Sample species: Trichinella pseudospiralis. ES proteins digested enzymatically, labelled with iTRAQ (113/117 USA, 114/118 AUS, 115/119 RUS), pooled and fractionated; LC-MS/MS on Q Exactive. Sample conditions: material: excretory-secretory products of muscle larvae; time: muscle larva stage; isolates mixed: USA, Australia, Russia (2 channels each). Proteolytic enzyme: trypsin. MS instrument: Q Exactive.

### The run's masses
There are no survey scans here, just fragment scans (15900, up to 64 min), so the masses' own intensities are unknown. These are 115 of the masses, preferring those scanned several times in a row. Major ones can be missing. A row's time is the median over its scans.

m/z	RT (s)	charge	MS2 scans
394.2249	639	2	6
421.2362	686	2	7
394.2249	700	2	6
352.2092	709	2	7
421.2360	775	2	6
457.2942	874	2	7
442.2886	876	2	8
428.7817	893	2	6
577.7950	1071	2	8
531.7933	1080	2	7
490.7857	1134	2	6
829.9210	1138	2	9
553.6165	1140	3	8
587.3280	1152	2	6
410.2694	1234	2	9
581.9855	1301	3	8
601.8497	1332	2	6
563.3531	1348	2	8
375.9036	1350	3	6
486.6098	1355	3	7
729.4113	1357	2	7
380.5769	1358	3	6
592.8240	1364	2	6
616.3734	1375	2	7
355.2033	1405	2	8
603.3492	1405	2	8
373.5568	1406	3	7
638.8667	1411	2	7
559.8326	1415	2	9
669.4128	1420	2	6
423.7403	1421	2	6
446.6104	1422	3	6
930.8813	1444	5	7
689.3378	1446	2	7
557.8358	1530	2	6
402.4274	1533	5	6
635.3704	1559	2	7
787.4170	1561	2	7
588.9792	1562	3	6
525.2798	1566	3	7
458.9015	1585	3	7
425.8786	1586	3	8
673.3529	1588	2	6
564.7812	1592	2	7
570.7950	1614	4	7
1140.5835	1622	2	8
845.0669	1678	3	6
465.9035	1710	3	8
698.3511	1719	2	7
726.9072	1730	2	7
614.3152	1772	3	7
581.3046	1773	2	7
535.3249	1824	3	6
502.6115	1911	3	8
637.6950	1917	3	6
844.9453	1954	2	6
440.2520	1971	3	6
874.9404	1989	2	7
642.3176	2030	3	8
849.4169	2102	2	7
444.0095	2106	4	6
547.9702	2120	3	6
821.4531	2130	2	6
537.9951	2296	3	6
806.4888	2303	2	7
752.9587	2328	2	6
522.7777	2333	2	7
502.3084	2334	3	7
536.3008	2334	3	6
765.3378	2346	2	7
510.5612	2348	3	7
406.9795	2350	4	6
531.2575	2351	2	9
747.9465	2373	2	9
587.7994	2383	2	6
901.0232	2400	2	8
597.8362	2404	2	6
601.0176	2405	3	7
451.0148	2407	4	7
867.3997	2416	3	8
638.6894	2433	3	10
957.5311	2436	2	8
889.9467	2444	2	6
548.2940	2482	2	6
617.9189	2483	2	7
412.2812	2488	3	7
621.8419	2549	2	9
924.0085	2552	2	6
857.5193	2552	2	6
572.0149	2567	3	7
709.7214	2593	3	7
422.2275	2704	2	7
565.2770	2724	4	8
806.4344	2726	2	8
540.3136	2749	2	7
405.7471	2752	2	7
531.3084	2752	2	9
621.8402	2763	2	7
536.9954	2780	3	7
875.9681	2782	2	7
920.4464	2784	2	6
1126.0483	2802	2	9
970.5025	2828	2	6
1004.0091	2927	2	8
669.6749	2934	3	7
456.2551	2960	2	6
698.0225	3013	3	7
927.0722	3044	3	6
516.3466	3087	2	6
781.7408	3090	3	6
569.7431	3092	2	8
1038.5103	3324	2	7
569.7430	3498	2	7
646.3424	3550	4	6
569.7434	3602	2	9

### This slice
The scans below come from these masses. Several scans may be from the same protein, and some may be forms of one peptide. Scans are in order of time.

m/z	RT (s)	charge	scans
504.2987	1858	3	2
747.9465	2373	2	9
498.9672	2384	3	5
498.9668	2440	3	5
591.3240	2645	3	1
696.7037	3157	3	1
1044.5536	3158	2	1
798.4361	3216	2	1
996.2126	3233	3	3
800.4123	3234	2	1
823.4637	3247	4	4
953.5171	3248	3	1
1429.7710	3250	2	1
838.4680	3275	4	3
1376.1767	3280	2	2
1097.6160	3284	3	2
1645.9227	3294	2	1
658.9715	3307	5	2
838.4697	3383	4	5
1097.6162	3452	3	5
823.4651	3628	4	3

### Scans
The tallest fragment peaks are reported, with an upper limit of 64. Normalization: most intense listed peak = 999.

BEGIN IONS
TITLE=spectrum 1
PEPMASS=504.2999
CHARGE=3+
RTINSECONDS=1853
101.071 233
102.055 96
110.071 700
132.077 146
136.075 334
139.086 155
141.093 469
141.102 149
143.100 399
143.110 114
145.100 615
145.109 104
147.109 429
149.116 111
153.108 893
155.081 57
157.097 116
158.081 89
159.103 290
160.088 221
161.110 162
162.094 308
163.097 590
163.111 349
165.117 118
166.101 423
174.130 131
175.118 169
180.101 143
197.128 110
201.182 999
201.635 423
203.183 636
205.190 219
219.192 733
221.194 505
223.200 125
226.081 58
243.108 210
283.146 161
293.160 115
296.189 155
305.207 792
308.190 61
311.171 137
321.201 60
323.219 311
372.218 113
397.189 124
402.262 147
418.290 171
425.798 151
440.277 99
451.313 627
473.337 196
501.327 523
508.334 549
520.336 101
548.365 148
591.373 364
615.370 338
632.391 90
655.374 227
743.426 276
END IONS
ID: [iTRAQ8plex]-PVNQLM[Oxidation]GK[iTRAQ8plex]
P(correct): 99%
Interpreted peaks: 451.31: y1; 508.33: y2; 655.37: y3; 402.26: b1; 501.33: b2; 615.37: b3; 743.43: b4; 591.37: y3-CH4SO; 473.34: a2; 101.07: immonium Q; 305.21: tag ion

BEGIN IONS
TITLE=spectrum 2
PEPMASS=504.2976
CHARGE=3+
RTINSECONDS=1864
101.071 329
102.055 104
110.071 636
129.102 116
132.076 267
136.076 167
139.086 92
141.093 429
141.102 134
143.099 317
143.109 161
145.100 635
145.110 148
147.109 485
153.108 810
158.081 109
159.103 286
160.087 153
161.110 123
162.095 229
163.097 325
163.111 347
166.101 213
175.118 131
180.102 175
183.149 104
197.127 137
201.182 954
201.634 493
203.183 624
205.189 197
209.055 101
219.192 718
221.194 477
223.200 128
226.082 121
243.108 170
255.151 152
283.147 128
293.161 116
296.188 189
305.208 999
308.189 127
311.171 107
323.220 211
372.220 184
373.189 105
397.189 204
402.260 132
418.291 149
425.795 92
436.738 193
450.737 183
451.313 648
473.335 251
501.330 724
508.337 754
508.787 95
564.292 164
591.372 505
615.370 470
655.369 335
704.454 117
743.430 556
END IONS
Same precursor as scan 1 and at about the same time. The peaks in common include that scan's b1, b2, b3, b4, y1, y2 and y3.
ID: [iTRAQ8plex]-PVNQLM[Oxidation]GK[iTRAQ8plex]
P(correct): 99%
Interpreted peaks: 451.31: y1; 508.34: y2; 655.37: y3; 402.26: b1; 501.33: b2; 615.37: b3; 743.43: b4; 591.37: y3-CH4SO; 704.45: y4-CH4SO; 473.34: a2; 101.07: immonium Q; 305.21: tag ion

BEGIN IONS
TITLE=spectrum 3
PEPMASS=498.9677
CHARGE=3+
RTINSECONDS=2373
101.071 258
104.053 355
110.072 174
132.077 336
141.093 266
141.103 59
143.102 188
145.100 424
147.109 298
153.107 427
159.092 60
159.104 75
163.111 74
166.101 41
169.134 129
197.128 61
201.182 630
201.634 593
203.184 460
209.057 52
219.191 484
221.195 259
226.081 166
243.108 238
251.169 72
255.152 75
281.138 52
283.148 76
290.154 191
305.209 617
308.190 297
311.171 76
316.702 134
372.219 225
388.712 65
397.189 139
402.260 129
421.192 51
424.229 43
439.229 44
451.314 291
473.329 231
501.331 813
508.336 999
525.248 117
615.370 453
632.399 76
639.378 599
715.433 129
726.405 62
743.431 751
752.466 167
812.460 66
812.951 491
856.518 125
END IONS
Relative to scan 2, the neutral mass is about 15.99 Da lighter. Recurring here: that scan's b1, b2, b3, b4, y1 and y2. Shifted by that mass: scan 2's y3 to 639.38.
ID: [iTRAQ8plex]-PVNQLMGK[iTRAQ8plex]
P(correct): 99%
Interpreted peaks: 451.31: y1; 508.34: y2; 639.38: y3; 752.47: y4; 402.26: b1; 501.33: b2; 615.37: b3; 743.43: b4; 856.52: b5; 726.41: b4-NH3; 473.33: a2; 715.43: a4; 101.07: immonium Q; 104.05: immonium M; 305.21: tag ion

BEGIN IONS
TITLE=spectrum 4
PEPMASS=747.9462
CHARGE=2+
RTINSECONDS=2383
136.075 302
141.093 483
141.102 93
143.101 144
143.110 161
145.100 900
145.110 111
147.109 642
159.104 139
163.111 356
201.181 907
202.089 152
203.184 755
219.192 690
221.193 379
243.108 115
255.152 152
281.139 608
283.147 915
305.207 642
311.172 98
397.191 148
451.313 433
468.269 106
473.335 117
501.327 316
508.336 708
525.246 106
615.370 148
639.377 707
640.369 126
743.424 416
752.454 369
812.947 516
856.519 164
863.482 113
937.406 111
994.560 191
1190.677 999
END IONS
The same neutral mass as scan 3, at another charge and at about the same time. Shared peaks include scan 3's b2, b3, b4, b5, y1, y2, y3 and y4.
ID: [iTRAQ8plex]-PVNQLMGK[iTRAQ8plex]
P(correct): 99%
Interpreted peaks: 451.31: y1; 508.34: y2; 639.38: y3; 752.45: y4; 994.56: y6; 501.33: b2; 615.37: b3; 743.42: b4; 856.52: b5; 863.48: y5-NH3; 473.34: a2; 305.21: tag ion

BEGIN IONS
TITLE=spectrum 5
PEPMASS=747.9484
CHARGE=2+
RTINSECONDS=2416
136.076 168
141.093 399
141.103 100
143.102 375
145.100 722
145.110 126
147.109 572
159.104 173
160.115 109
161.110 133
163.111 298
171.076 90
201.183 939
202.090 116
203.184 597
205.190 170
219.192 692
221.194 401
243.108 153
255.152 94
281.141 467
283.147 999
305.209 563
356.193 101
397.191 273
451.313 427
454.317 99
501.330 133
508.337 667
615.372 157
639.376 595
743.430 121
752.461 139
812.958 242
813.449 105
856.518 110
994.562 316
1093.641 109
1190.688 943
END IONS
The same neutral mass as scan 3, in a different charge state. The peaks in common include scan 3's b2, b3, b4, b5, y1, y2, y3 and y4.
ID: [iTRAQ8plex]-PVNQLMGK[iTRAQ8plex]
P(correct): 99%
Interpreted peaks: 451.31: y1; 508.34: y2; 639.38: y3; 752.46: y4; 994.56: y6; 501.33: b2; 615.37: b3; 743.43: b4; 856.52: b5; 356.19: int(NQL); 305.21: tag ion

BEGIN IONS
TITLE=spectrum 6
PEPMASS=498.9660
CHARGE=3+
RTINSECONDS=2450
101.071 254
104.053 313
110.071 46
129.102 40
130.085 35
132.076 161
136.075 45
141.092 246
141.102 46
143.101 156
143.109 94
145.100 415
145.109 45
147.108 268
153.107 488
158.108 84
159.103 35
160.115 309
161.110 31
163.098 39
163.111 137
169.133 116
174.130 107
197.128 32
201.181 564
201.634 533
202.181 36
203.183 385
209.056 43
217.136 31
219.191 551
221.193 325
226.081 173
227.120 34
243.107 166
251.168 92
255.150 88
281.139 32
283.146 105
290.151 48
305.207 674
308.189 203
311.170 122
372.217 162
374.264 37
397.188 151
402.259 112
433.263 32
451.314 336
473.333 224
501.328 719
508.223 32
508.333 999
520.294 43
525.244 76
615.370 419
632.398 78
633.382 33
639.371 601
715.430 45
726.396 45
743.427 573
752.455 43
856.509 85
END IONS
The same neutral mass as scan 4, in a different charge state. The peaks in common include scan 4's b2, b3, b4, b5, y1, y2, y3 and y4.
ID: [iTRAQ8plex]-PVNQLMGK[iTRAQ8plex]
P(correct): 99%
Interpreted peaks: 451.31: y1; 508.33: y2; 639.37: y3; 752.46: y4; 402.26: b1; 501.33: b2; 615.37: b3; 743.43: b4; 856.51: b5; 726.40: b4-NH3; 374.26: a1; 473.33: a2; 715.43: a4; 101.07: immonium Q; 104.05: immonium M; 305.21: tag ion

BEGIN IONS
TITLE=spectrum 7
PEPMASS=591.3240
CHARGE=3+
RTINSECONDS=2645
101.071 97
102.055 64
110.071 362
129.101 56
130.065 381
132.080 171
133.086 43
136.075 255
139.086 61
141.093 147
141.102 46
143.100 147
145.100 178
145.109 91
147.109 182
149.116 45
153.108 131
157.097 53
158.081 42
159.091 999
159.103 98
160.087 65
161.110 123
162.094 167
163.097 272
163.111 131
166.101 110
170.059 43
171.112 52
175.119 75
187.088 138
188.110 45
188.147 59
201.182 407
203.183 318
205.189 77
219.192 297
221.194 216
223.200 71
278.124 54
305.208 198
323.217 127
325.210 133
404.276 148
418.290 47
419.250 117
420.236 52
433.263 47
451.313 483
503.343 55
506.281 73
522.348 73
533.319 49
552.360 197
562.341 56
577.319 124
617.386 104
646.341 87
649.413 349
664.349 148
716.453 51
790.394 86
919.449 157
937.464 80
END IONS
ID: [iTRAQ8plex]-NSASWSWPTK[iTRAQ8plex]
P(correct): 99%
Interpreted peaks: 451.31: y1; 552.36: y2; 649.41: y3; 325.21: y3++; 419.25: b1; 506.28: b2; 577.32: b3; 664.35: b4; 937.46: b6; 646.34: b4-H2O; 919.45: b6-H2O; 159.09: immonium W; 305.21: tag ion

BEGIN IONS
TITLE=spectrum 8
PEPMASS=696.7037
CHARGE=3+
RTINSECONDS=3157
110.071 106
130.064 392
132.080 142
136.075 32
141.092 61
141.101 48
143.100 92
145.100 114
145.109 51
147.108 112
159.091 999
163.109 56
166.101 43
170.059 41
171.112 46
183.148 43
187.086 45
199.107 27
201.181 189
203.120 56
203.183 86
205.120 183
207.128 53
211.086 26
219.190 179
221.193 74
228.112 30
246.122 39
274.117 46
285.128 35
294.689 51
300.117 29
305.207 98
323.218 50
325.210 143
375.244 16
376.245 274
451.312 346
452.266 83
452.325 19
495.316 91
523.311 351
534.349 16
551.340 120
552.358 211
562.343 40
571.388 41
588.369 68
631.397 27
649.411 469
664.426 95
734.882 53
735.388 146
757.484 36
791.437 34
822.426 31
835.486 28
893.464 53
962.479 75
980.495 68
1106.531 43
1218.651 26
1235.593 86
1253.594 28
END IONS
Against scan 7, the neutral mass is about 316.14 Da heavier. The peaks in common include scan 7's y1, y2, y3 and y3++. Shifted by that mass: that scan's b1 to 735.39 (b4 here), b2 to 822.43 (b5 here), b3 to 893.46 (b6 here), b4 to 980.50 (b7 here), b6 to 1253.59 (b9 here).
ID: [iTRAQ8plex]-AFPN[Deamidated]SASWSWPTK[iTRAQ8plex]
P(correct): 98%
Interpreted peaks: 451.31: y1; 552.36: y2; 649.41: y3; 325.21: y3++; 835.49: y4; 376.25: b1; 523.31: b2; 735.39: b4; 822.43: b5; 893.46: b6; 980.50: b7; 1253.59: b9; 534.35: y2-H2O; 631.40: y3-H2O; 962.48: b7-H2O; 1235.59: b9-H2O; 495.32: a2; 171.11: int(PT-CO); 199.11: int(PT); 246.12: int(SW-CO); 274.12: int(SW); 300.12: int(PN[Deamidated]S); 159.09: immonium W; 305.21: tag ion

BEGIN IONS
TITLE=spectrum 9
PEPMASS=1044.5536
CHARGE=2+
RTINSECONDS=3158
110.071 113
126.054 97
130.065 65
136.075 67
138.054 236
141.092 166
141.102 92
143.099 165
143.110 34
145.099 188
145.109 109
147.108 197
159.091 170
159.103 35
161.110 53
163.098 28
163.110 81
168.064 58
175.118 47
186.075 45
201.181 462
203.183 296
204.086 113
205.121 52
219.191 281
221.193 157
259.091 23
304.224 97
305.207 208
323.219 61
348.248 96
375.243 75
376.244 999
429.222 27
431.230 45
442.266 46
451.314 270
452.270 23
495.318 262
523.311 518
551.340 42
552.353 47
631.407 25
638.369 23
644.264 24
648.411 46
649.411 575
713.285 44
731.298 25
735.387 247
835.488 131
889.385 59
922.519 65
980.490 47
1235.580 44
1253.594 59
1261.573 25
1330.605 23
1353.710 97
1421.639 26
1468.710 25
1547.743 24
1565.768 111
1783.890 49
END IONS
The same neutral mass as scan 8, in a different charge state and at about the same time. Recurring here: scan 8's b2, b4, b7, b9, y1, y2, y3 and y4.
ID: [iTRAQ8plex]-AFPN[Deamidated]SASWSWPTK[iTRAQ8plex]
P(correct): 99%
Interpreted peaks: 451.31: y1; 552.35: y2; 649.41: y3; 835.49: y4; 922.52: y5; 1468.71: y10; 1565.77: y11; 376.24: b1; 523.31: b2; 735.39: b4; 980.49: b7; 1253.59: b9; 631.41: y3-H2O; 1235.58: b9-H2O; 348.25: a1; 495.32: a2; 644.26: int(PN[Deamidated]SASW); 159.09: immonium W; 305.21: tag ion

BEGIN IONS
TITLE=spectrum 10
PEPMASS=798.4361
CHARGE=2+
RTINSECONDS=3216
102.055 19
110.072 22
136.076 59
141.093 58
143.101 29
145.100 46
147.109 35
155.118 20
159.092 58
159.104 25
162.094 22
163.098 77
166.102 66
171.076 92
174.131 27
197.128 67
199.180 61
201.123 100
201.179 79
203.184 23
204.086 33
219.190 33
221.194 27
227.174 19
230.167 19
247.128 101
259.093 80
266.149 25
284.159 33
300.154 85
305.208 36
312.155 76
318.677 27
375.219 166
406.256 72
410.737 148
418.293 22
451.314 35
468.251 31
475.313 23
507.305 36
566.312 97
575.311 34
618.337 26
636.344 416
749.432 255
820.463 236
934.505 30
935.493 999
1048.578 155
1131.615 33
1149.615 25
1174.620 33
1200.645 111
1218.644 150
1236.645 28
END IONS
ID: [iTRAQ8plex]-TTELADLTSLID
P(correct): 99%
Interpreted peaks: 247.13: y2; 406.26: b1; 507.31: b2; 636.34: b3; 749.43: b4; 820.46: b5; 935.49: b6; 1048.58: b7; 1149.62: b8; 1236.65: b9; 618.34: b3-H2O; 1131.62: b8-H2O; 1218.64: b9-H2O; 199.18: int(LI-CO); 201.12: int(SL); 227.17: int(LI); 300.15: int(LAD); 102.06: immonium E; 305.21: tag ion

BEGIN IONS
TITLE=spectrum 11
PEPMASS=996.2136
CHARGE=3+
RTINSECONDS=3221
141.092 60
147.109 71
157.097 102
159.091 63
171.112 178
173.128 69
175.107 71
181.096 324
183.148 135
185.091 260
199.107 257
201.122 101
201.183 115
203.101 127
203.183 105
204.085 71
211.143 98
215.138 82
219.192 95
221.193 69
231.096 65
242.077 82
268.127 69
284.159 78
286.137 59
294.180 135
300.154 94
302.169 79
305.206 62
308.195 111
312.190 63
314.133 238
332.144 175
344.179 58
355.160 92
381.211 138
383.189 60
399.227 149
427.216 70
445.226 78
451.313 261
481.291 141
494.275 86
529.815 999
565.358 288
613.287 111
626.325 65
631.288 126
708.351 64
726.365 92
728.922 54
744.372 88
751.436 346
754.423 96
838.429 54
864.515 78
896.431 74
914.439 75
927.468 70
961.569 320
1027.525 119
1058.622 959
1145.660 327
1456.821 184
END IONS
ID: TTELADLTSLIDGSLPTISPPLWNK[iTRAQ8plex]
P(correct): 99%
Interpreted peaks: 451.31: y1; 565.36: y2; 751.44: y3; 864.52: y4; 961.57: y5; 481.29: y5++; 1058.62: y6; 529.82: y6++; 1145.66: y7; 1456.82: y10; 728.92: y10++; 203.10: b2; 332.14: b3; 445.23: b4; 631.29: b6; 744.37: b7; 185.09: b2-H2O; 314.13: b3-H2O; 427.22: b4-H2O; 726.37: b7-H2O; 914.44: b9-H2O; 1027.53: b10-H2O; 175.11: a2; 171.11: int(PT-CO); 173.13: int(SL-CO); 181.10: int(PT-H2O); 183.15: int(LP-CO); 199.11: int(PT); 201.12: int(SL); 211.14: int(LP); 215.14: int(LT); 231.10: int(TE); 284.16: int(LTS-H2O); 286.14: int(IDG); 294.18: int(LPT-H2O); 300.15: int(LAD); 302.17: int(LTS); 308.20: int(PPL); 312.19: int(LPT); 344.18: int(TEL); 494.28: int(PPLW); 159.09: immonium W

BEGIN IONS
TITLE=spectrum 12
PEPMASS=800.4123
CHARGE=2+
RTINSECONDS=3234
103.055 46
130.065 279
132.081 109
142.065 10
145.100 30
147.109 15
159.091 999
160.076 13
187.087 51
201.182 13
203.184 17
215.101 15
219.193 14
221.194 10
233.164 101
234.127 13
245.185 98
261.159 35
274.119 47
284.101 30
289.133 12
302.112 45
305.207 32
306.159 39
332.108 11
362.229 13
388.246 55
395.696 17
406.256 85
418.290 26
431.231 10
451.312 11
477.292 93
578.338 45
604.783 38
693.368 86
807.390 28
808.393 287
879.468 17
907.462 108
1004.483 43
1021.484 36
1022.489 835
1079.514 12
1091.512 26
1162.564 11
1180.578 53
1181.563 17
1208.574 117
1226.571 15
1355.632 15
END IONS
ID: [iTRAQ8plex]-TATDDVDWFLL
P(correct): 99%
Interpreted peaks: 245.19: y2; 406.26: b1; 477.29: b2; 578.34: b3; 693.37: b4; 808.39: b5; 907.46: b6; 1022.49: b7; 1208.57: b8; 1355.63: b9; 1004.48: b7-H2O; 879.47: a6; 1180.58: a8; 215.10: int(DV); 233.16: int(FL-CO); 261.16: int(FL); 274.12: int(DW-CO); 302.11: int(DW); 332.11: int(TDD); 159.09: immonium W

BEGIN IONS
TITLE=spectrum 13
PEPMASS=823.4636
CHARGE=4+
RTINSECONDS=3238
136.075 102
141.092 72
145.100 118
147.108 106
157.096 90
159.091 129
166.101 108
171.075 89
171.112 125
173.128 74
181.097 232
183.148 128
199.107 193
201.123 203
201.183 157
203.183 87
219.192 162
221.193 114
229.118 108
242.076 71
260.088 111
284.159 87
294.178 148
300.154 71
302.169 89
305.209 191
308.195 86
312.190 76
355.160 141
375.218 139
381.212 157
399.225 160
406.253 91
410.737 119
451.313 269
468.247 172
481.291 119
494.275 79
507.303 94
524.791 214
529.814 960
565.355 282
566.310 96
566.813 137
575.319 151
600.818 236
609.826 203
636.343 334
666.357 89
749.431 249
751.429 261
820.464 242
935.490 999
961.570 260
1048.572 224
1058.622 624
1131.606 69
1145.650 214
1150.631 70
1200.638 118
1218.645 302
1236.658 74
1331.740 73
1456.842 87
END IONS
Against scan 11, this peptide measures about 304.21 Da heavier. Shared peaks include scan 11's y2, y3, y5, y5++, y6, y6++, y7 and y10. Shifted by that mass: that scan's b2 to 507.30, b3 to 636.34, b4 to 749.43, b6 to 935.49, b7 to 1048.57.
ID: [iTRAQ8plex]-TTELADLTSLIDGSLPTISPPLWNK[iTRAQ8plex]
P(correct): 99%
Interpreted peaks: 451.31: y1; 565.36: y2; 751.43: y3; 961.57: y5; 481.29: y5++; 1058.62: y6; 529.81: y6++; 1145.65: y7; 1456.84: y10; 406.25: b1; 507.30: b2; 636.34: b3; 749.43: b4; 820.46: b5; 935.49: b6; 1048.57: b7; 1236.66: b9; 1131.61: b8-H2O; 1218.65: b9-H2O; 171.11: int(PT-CO); 173.13: int(SL-CO); 181.10: int(PT-H2O); 199.11: int(PT); 201.12: int(SL); 229.12: int(DL); 242.08: int(DGS-H2O); 260.09: int(DGS); 284.16: int(LTS-H2O); 294.18: int(LPT-H2O); 300.15: int(LAD); 302.17: int(LTS); 308.20: int(PPL); 312.19: int(LPT); 494.28: int(PPLW); 159.09: immonium W; 305.21: tag ion

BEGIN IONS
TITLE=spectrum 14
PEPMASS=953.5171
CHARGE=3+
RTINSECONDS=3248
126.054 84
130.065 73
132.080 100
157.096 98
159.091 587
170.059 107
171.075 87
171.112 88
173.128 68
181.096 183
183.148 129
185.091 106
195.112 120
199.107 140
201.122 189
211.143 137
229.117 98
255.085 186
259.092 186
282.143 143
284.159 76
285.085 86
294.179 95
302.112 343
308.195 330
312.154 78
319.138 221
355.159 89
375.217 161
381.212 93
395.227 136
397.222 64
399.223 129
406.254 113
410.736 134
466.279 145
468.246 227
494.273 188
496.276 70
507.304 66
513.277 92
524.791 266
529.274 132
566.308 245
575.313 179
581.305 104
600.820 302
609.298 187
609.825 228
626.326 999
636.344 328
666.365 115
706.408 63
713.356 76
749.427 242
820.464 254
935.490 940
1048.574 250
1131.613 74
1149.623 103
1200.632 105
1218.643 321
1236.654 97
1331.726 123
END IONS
Against scan 13, this peptide measures about 432.30 Da lighter. Recurring here: scan 13's b1, b2, b3, b4, b5, b6, b7 and b9. Moved by the same mass: that scan's y3 to 319.14 (y2 here), y5 to 529.27 (y4 here), y6 to 626.33 (y5 here), y7 to 713.36 (y6 here).
ID: [iTRAQ8plex]-TTELADLTSLIDGSLPTISPPLWN
P(correct): 99%
Interpreted peaks: 319.14: y2; 529.27: y4; 626.33: y5; 713.36: y6; 406.25: b1; 507.30: b2; 636.34: b3; 749.43: b4; 820.46: b5; 935.49: b6; 1048.57: b7; 1149.62: b8; 1236.65: b9; 302.11: y2-NH3; 609.30: y5-NH3; 1131.61: b8-H2O; 1218.64: b9-H2O; 1331.73: b10-H2O; 157.10: int(SP-CO); 171.11: int(PT-CO); 173.13: int(SL-CO); 181.10: int(PT-H2O); 183.15: int(LP-CO); 185.09: int(SP); 195.11: int(PP); 199.11: int(PT); 201.12: int(SL); 211.14: int(LP); 229.12: int(DL); 282.14: int(SPP); 308.20: int(PPL); 395.23: int(ISPP); 397.22: int(PLW); 399.22: int(LIDG); 494.27: int(PPLW); 496.28: int(PTISP); 159.09: immonium W

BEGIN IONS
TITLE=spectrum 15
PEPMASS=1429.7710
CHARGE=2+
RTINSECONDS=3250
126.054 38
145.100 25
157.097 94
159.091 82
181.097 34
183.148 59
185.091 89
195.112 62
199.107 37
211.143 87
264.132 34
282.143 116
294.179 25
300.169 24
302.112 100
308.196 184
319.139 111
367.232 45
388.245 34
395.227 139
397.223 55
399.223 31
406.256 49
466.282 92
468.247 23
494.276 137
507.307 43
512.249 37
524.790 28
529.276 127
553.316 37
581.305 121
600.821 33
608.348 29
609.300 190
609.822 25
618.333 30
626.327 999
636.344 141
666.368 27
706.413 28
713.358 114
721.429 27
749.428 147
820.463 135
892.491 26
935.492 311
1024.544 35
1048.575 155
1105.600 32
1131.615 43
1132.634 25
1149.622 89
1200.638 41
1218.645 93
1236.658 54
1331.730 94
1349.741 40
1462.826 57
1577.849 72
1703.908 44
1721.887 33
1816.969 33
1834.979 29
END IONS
The same neutral mass as scan 14, at another charge and at about the same time. Recurring here: scan 14's b6, b7, b8, b9, y2, y4, y5 and y6.
ID: [iTRAQ8plex]-TTELADLTSLIDGSLPTISPPLWN
P(correct): 99%
Interpreted peaks: 319.14: y2; 529.28: y4; 626.33: y5; 713.36: y6; 1024.54: y9; 406.26: b1; 507.31: b2; 636.34: b3; 749.43: b4; 820.46: b5; 935.49: b6; 1048.58: b7; 1149.62: b8; 1236.66: b9; 1349.74: b10; 1462.83: b11; 1577.85: b12; 1721.89: b14; 1834.98: b15; 302.11: y2-NH3; 512.25: y4-NH3; 609.30: y5-NH3; 618.33: b3-H2O; 1131.62: b8-H2O; 1218.65: b9-H2O; 1331.73: b10-H2O; 1703.91: b14-H2O; 1816.97: b15-H2O; 608.35: a3; 157.10: int(SP-CO); 181.10: int(PT-H2O); 183.15: int(LP-CO); 185.09: int(SP); 195.11: int(PP); 199.11: int(PT); 211.14: int(LP); 264.13: int(SPP-H2O); 282.14: int(SPP); 300.17: int(LW); 308.20: int(PPL); 395.23: int(ISPP); 397.22: int(PLW); 399.22: int(LIDG); 494.28: int(PPLW); 159.09: immonium W

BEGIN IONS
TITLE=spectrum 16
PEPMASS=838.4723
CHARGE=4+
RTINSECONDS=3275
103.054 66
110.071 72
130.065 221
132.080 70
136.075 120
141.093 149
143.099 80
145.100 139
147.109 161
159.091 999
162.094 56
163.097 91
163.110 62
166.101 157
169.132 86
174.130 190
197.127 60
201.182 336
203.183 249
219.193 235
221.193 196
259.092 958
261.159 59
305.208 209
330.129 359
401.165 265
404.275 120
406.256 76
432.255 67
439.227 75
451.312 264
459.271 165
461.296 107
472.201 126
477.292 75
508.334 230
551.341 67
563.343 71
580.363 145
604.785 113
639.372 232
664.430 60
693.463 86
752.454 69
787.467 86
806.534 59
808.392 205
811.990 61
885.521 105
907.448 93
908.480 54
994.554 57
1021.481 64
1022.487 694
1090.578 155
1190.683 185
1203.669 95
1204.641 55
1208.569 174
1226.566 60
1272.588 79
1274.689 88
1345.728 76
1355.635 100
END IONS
Relative to scan 12, the neutral mass is about 1751.05 Da heavier. The peaks in common include scan 12's b1, b2, b5, b6, b7, b8 and b9.
ID: [iTRAQ8plex]-TATDDVDWFLLFK[iTRAQ8plex]PVNQLMGK[iTRAQ8plex]
P(correct): 99%
Interpreted peaks: 451.31: y1; 508.33: y2; 639.37: y3; 752.45: y4; 994.55: y6; 1190.68: y8; 811.99: y9++; 885.52: y10++; 406.26: b1; 477.29: b2; 808.39: b5; 907.45: b6; 1022.49: b7; 1208.57: b8; 1355.64: b9; 330.13: int(DDV); 439.23: int(PVNQ); 806.53: int(LLFK[iTRAQ8plex]); 159.09: immonium W; 305.21: tag ion

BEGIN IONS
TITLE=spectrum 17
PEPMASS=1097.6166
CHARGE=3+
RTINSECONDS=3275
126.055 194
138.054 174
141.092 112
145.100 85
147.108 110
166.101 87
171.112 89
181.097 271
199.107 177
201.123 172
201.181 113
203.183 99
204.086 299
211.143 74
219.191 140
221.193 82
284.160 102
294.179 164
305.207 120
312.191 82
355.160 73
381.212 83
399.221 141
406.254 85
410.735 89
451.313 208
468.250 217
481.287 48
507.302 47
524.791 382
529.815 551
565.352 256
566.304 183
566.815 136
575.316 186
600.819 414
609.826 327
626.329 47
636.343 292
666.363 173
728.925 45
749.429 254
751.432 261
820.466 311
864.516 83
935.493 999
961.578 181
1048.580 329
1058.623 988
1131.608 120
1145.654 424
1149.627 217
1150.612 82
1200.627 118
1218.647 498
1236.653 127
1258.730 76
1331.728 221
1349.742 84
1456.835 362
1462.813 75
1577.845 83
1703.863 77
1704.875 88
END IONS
Same neutral mass as scan 13, at another charge. The peaks in common include scan 13's y2, y3, y5, y5++, y6, y6++, y7 and y10.
ID: [iTRAQ8plex]-TTELADLTSLIDGSLPTISPPLWNK[iTRAQ8plex]
P(correct): 99%
Interpreted peaks: 451.31: y1; 565.35: y2; 751.43: y3; 864.52: y4; 961.58: y5; 481.29: y5++; 1058.62: y6; 529.82: y6++; 1145.65: y7; 1258.73: y8; 1456.84: y10; 728.93: y10++; 406.25: b1; 507.30: b2; 636.34: b3; 749.43: b4; 820.47: b5; 935.49: b6; 1048.58: b7; 1149.63: b8; 1236.65: b9; 1349.74: b10; 1462.81: b11; 1577.85: b12; 1131.61: b8-H2O; 1218.65: b9-H2O; 1331.73: b10-H2O; 1703.86: b14-H2O; 171.11: int(PT-CO); 181.10: int(PT-H2O); 199.11: int(PT); 201.12: int(SL); 211.14: int(LP); 294.18: int(LPT-H2O); 312.19: int(LPT); 399.22: int(LIDG); 305.21: tag ion; 1704.88: b14-H2O iso1

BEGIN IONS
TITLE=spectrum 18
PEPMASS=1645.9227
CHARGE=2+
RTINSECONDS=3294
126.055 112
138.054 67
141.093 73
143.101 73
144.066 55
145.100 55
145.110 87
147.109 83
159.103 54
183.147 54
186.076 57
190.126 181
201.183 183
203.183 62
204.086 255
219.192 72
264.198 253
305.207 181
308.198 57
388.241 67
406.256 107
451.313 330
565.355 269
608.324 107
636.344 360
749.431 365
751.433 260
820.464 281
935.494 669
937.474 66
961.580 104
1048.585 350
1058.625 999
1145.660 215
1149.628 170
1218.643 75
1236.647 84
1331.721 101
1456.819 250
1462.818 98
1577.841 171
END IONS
The same neutral mass as scan 17, in a different charge state and at about the same time. Shared peaks include scan 17's b12, y1, y2, y3, y5, y6, y7 and y10.
ID: [iTRAQ8plex]-TTELADLTSLIDGSLPTISPPLWNK[iTRAQ8plex]
P(correct): 99%
Interpreted peaks: 451.31: y1; 565.36: y2; 751.43: y3; 961.58: y5; 1058.63: y6; 1145.66: y7; 1456.82: y10; 406.26: b1; 636.34: b3; 749.43: b4; 820.46: b5; 935.49: b6; 1048.59: b7; 1149.63: b8; 1236.65: b9; 1462.82: b11; 1577.84: b12; 1218.64: b9-H2O; 1331.72: b10-H2O

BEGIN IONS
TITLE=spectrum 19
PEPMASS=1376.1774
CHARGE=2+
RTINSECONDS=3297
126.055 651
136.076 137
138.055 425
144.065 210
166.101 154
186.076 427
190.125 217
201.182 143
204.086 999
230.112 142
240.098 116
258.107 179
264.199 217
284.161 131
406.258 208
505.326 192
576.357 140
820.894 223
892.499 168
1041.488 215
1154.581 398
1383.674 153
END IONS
ID: [iTRAQ8plex]-TVAGSATC[Methylthio]ITQQEVSTLFTTSAAN
P(correct): 90%
Interpreted peaks: 406.26: b1; 505.33: b2; 576.36: b3; 892.50: b7; 1041.49: b8; 1154.58: b9; 1383.67: b11; 258.11: y3-NH3; 230.11: int(SAA)

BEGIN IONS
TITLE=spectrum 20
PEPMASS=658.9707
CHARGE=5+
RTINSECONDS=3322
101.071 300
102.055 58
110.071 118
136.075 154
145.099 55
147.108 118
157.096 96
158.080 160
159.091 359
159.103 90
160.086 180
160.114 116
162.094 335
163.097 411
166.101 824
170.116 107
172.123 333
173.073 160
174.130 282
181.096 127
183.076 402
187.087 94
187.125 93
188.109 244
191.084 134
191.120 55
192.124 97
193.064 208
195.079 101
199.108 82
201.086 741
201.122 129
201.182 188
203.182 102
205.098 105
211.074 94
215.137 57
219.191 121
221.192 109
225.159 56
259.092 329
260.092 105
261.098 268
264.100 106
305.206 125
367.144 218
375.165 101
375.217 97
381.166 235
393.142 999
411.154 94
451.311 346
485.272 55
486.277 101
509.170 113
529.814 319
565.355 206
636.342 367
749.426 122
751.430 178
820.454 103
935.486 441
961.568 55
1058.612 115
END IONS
The same neutral mass as scan 13, at another charge. Recurring here: that scan's b5, b6, y1, y2, y3, y5, y6 and y6++.
ID: [iTRAQ8plex]-TTELADLTSLIDGSLPTISPPLWNK[iTRAQ8plex]
P(correct): 90%
Interpreted peaks: 451.31: y1; 565.36: y2; 751.43: y3; 961.57: y5; 1058.61: y6; 529.81: y6++; 636.34: b3; 749.43: b4; 820.45: b5; 935.49: b6; 102.06: immonium E; 159.09: immonium W; 305.21: tag ion

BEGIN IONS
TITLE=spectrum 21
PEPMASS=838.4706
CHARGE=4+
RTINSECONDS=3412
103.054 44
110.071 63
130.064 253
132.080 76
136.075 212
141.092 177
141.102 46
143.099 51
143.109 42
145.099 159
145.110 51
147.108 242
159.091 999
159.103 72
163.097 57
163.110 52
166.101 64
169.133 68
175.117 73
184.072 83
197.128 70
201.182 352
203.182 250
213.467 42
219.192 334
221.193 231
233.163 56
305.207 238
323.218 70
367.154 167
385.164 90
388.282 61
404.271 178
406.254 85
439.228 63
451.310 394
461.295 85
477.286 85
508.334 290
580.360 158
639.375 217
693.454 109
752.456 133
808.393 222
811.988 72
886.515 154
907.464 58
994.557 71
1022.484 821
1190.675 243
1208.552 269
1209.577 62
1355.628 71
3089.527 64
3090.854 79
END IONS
The same precursor as scan 16, but 2 min later. Recurring here: that scan's b9, y1, y2, y3, y4, y6, y8 and y9++.
ID: [iTRAQ8plex]-TATDDVDWFLLFK[iTRAQ8plex]PVNQLMGK[iTRAQ8plex]
P(correct): 99%
Interpreted peaks: 451.31: y1; 508.33: y2; 639.38: y3; 752.46: y4; 994.56: y6; 1190.68: y8; 811.99: y9++; 406.25: b1; 808.39: b5; 907.46: b6; 1022.48: b7; 1208.55: b8; 1355.63: b9; 169.13: int(PV-CO); 197.13: int(PV); 439.23: int(PVNQ); 693.45: int(LFK[iTRAQ8plex]); 159.09: immonium W

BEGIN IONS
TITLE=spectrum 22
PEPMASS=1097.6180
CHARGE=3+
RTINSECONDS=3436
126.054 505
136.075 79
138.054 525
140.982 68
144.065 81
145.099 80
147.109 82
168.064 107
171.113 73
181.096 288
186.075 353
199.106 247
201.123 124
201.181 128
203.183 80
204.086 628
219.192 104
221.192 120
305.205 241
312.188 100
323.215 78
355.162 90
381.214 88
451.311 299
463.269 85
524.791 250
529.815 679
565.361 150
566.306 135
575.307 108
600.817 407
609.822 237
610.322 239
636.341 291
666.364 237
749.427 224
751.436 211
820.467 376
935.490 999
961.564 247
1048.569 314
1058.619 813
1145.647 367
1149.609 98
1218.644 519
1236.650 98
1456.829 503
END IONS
The same neutral mass as scan 18, in a different charge state, but 2 min later. Shared peaks include scan 18's b9, y1, y2, y3, y5, y6, y7 and y10.
ID: [iTRAQ8plex]-TTELADLTSLIDGSLPTISPPLWNK[iTRAQ8plex]
P(correct): 99%
Interpreted peaks: 451.31: y1; 565.36: y2; 751.44: y3; 961.56: y5; 1058.62: y6; 529.82: y6++; 1145.65: y7; 1456.83: y10; 636.34: b3; 749.43: b4; 820.47: b5; 935.49: b6; 1048.57: b7; 1149.61: b8; 1236.65: b9; 1218.64: b9-H2O; 171.11: int(PT-CO); 181.10: int(PT-H2O); 199.11: int(PT); 201.12: int(SL); 312.19: int(LPT)

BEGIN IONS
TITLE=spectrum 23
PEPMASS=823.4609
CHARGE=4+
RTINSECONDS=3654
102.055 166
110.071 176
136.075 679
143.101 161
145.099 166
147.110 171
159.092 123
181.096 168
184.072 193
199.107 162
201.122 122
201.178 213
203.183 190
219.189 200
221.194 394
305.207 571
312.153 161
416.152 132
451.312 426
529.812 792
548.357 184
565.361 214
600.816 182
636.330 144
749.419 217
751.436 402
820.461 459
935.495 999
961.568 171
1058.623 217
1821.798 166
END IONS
The same neutral mass as scan 20, in a different charge state, but 6 min later. Shared peaks include scan 20's b5, b6, y1, y2, y3, y5, y6 and y6++.
ID: [iTRAQ8plex]-TTELADLTSLIDGSLPTISPPLWNK[iTRAQ8plex]
P(correct): 90%
Interpreted peaks: 451.31: y1; 565.36: y2; 751.44: y3; 961.57: y5; 1058.62: y6; 529.81: y6++; 749.42: b4; 820.46: b5; 935.50: b6; 181.10: int(PT-H2O); 199.11: int(PT); 201.12: int(SL); 102.06: immonium E; 159.09: immonium W

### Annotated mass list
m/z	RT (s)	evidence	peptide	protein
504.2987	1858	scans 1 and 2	[iTRAQ8plex]-PVNQLM[Oxidation]GK[iTRAQ8plex]	Deoxyribonuclease-2-alpha (A0A0V0YLI2)
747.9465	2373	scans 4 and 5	[iTRAQ8plex]-PVNQLMGK[iTRAQ8plex]	Deoxyribonuclease-2-alpha (A0A0V0YLI2)
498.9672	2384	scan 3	[iTRAQ8plex]-PVNQLMGK[iTRAQ8plex]	Deoxyribonuclease-2-alpha (A0A0V0YLI2)
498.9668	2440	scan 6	[iTRAQ8plex]-PVNQLMGK[iTRAQ8plex]	Deoxyribonuclease-2-alpha (A0A0V0YLI2)
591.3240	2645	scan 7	[iTRAQ8plex]-NSASWSWPTK[iTRAQ8plex]	Deoxyribonuclease-2-alpha (A0A0V0YLI2)
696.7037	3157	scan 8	[iTRAQ8plex]-AFPN[Deamidated]SASWSWPTK[iTRAQ8plex]	Deoxyribonuclease-2-alpha (A0A0V0YLI2)
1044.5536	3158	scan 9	[iTRAQ8plex]-AFPN[Deamidated]SASWSWPTK[iTRAQ8plex]	Deoxyribonuclease-2-alpha (A0A0V0YLI2)
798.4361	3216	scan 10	[iTRAQ8plex]-TTELADLTSLID	Deoxyribonuclease-2-alpha (A0A0V0YLI2)
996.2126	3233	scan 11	TTELADLTSLIDGSLPTISPPLWNK[iTRAQ8plex]	Deoxyribonuclease-2-alpha (A0A0V0YLI2)
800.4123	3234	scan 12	[iTRAQ8plex]-TATDDVDWFLL	Deoxyribonuclease-2-alpha (A0A0V0YLI2)
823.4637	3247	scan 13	[iTRAQ8plex]-TTELADLTSLIDGSLPTISPPLWNK[iTRAQ8plex]	Deoxyribonuclease-2-alpha (A0A0V0YLI2)
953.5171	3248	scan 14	[iTRAQ8plex]-TTELADLTSLIDGSLPTISPPLWN	Deoxyribonuclease-2-alpha (A0A0V0YLI2)
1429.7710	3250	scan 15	[iTRAQ8plex]-TTELADLTSLIDGSLPTISPPLWN	Deoxyribonuclease-2-alpha (A0A0V0YLI2)
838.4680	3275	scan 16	[iTRAQ8plex]-TATDDVDWFLLFK[iTRAQ8plex]PVNQLMGK[iTRAQ8plex]	Deoxyribonuclease-2-alpha (A0A0V0YLI2)
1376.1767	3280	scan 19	[iTRAQ8plex]-TVAGSATC[Methylthio]ITQQEVSTLFTTSAAN	a variant or close relative of Deoxyribonuclease-2-alpha (A0A0V0YLI2)
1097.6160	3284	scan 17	[iTRAQ8plex]-TTELADLTSLIDGSLPTISPPLWNK[iTRAQ8plex]	Deoxyribonuclease-2-alpha (A0A0V0YLI2)
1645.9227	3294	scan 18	[iTRAQ8plex]-TTELADLTSLIDGSLPTISPPLWNK[iTRAQ8plex]	Deoxyribonuclease-2-alpha (A0A0V0YLI2)
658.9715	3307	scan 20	[iTRAQ8plex]-TTELADLTSLIDGSLPTISPPLWNK[iTRAQ8plex]	Deoxyribonuclease-2-alpha (A0A0V0YLI2)
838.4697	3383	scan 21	[iTRAQ8plex]-TATDDVDWFLLFK[iTRAQ8plex]PVNQLMGK[iTRAQ8plex]	Deoxyribonuclease-2-alpha (A0A0V0YLI2)
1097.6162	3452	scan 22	[iTRAQ8plex]-TTELADLTSLIDGSLPTISPPLWNK[iTRAQ8plex]	Deoxyribonuclease-2-alpha (A0A0V0YLI2)
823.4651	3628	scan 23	[iTRAQ8plex]-TTELADLTSLIDGSLPTISPPLWNK[iTRAQ8plex]	Deoxyribonuclease-2-alpha (A0A0V0YLI2)

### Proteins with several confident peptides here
- Scans 1, 2, 3, 4, 5, 6, 7, 8, 9, 10, 11, 12, 13, 14, 15, 16, 17, 18, 19, 20, 21, 22 and 23: 9 peptides of Deoxyribonuclease-2-alpha (T4E_8358, A0A0V0YLI2) or of its close relatives.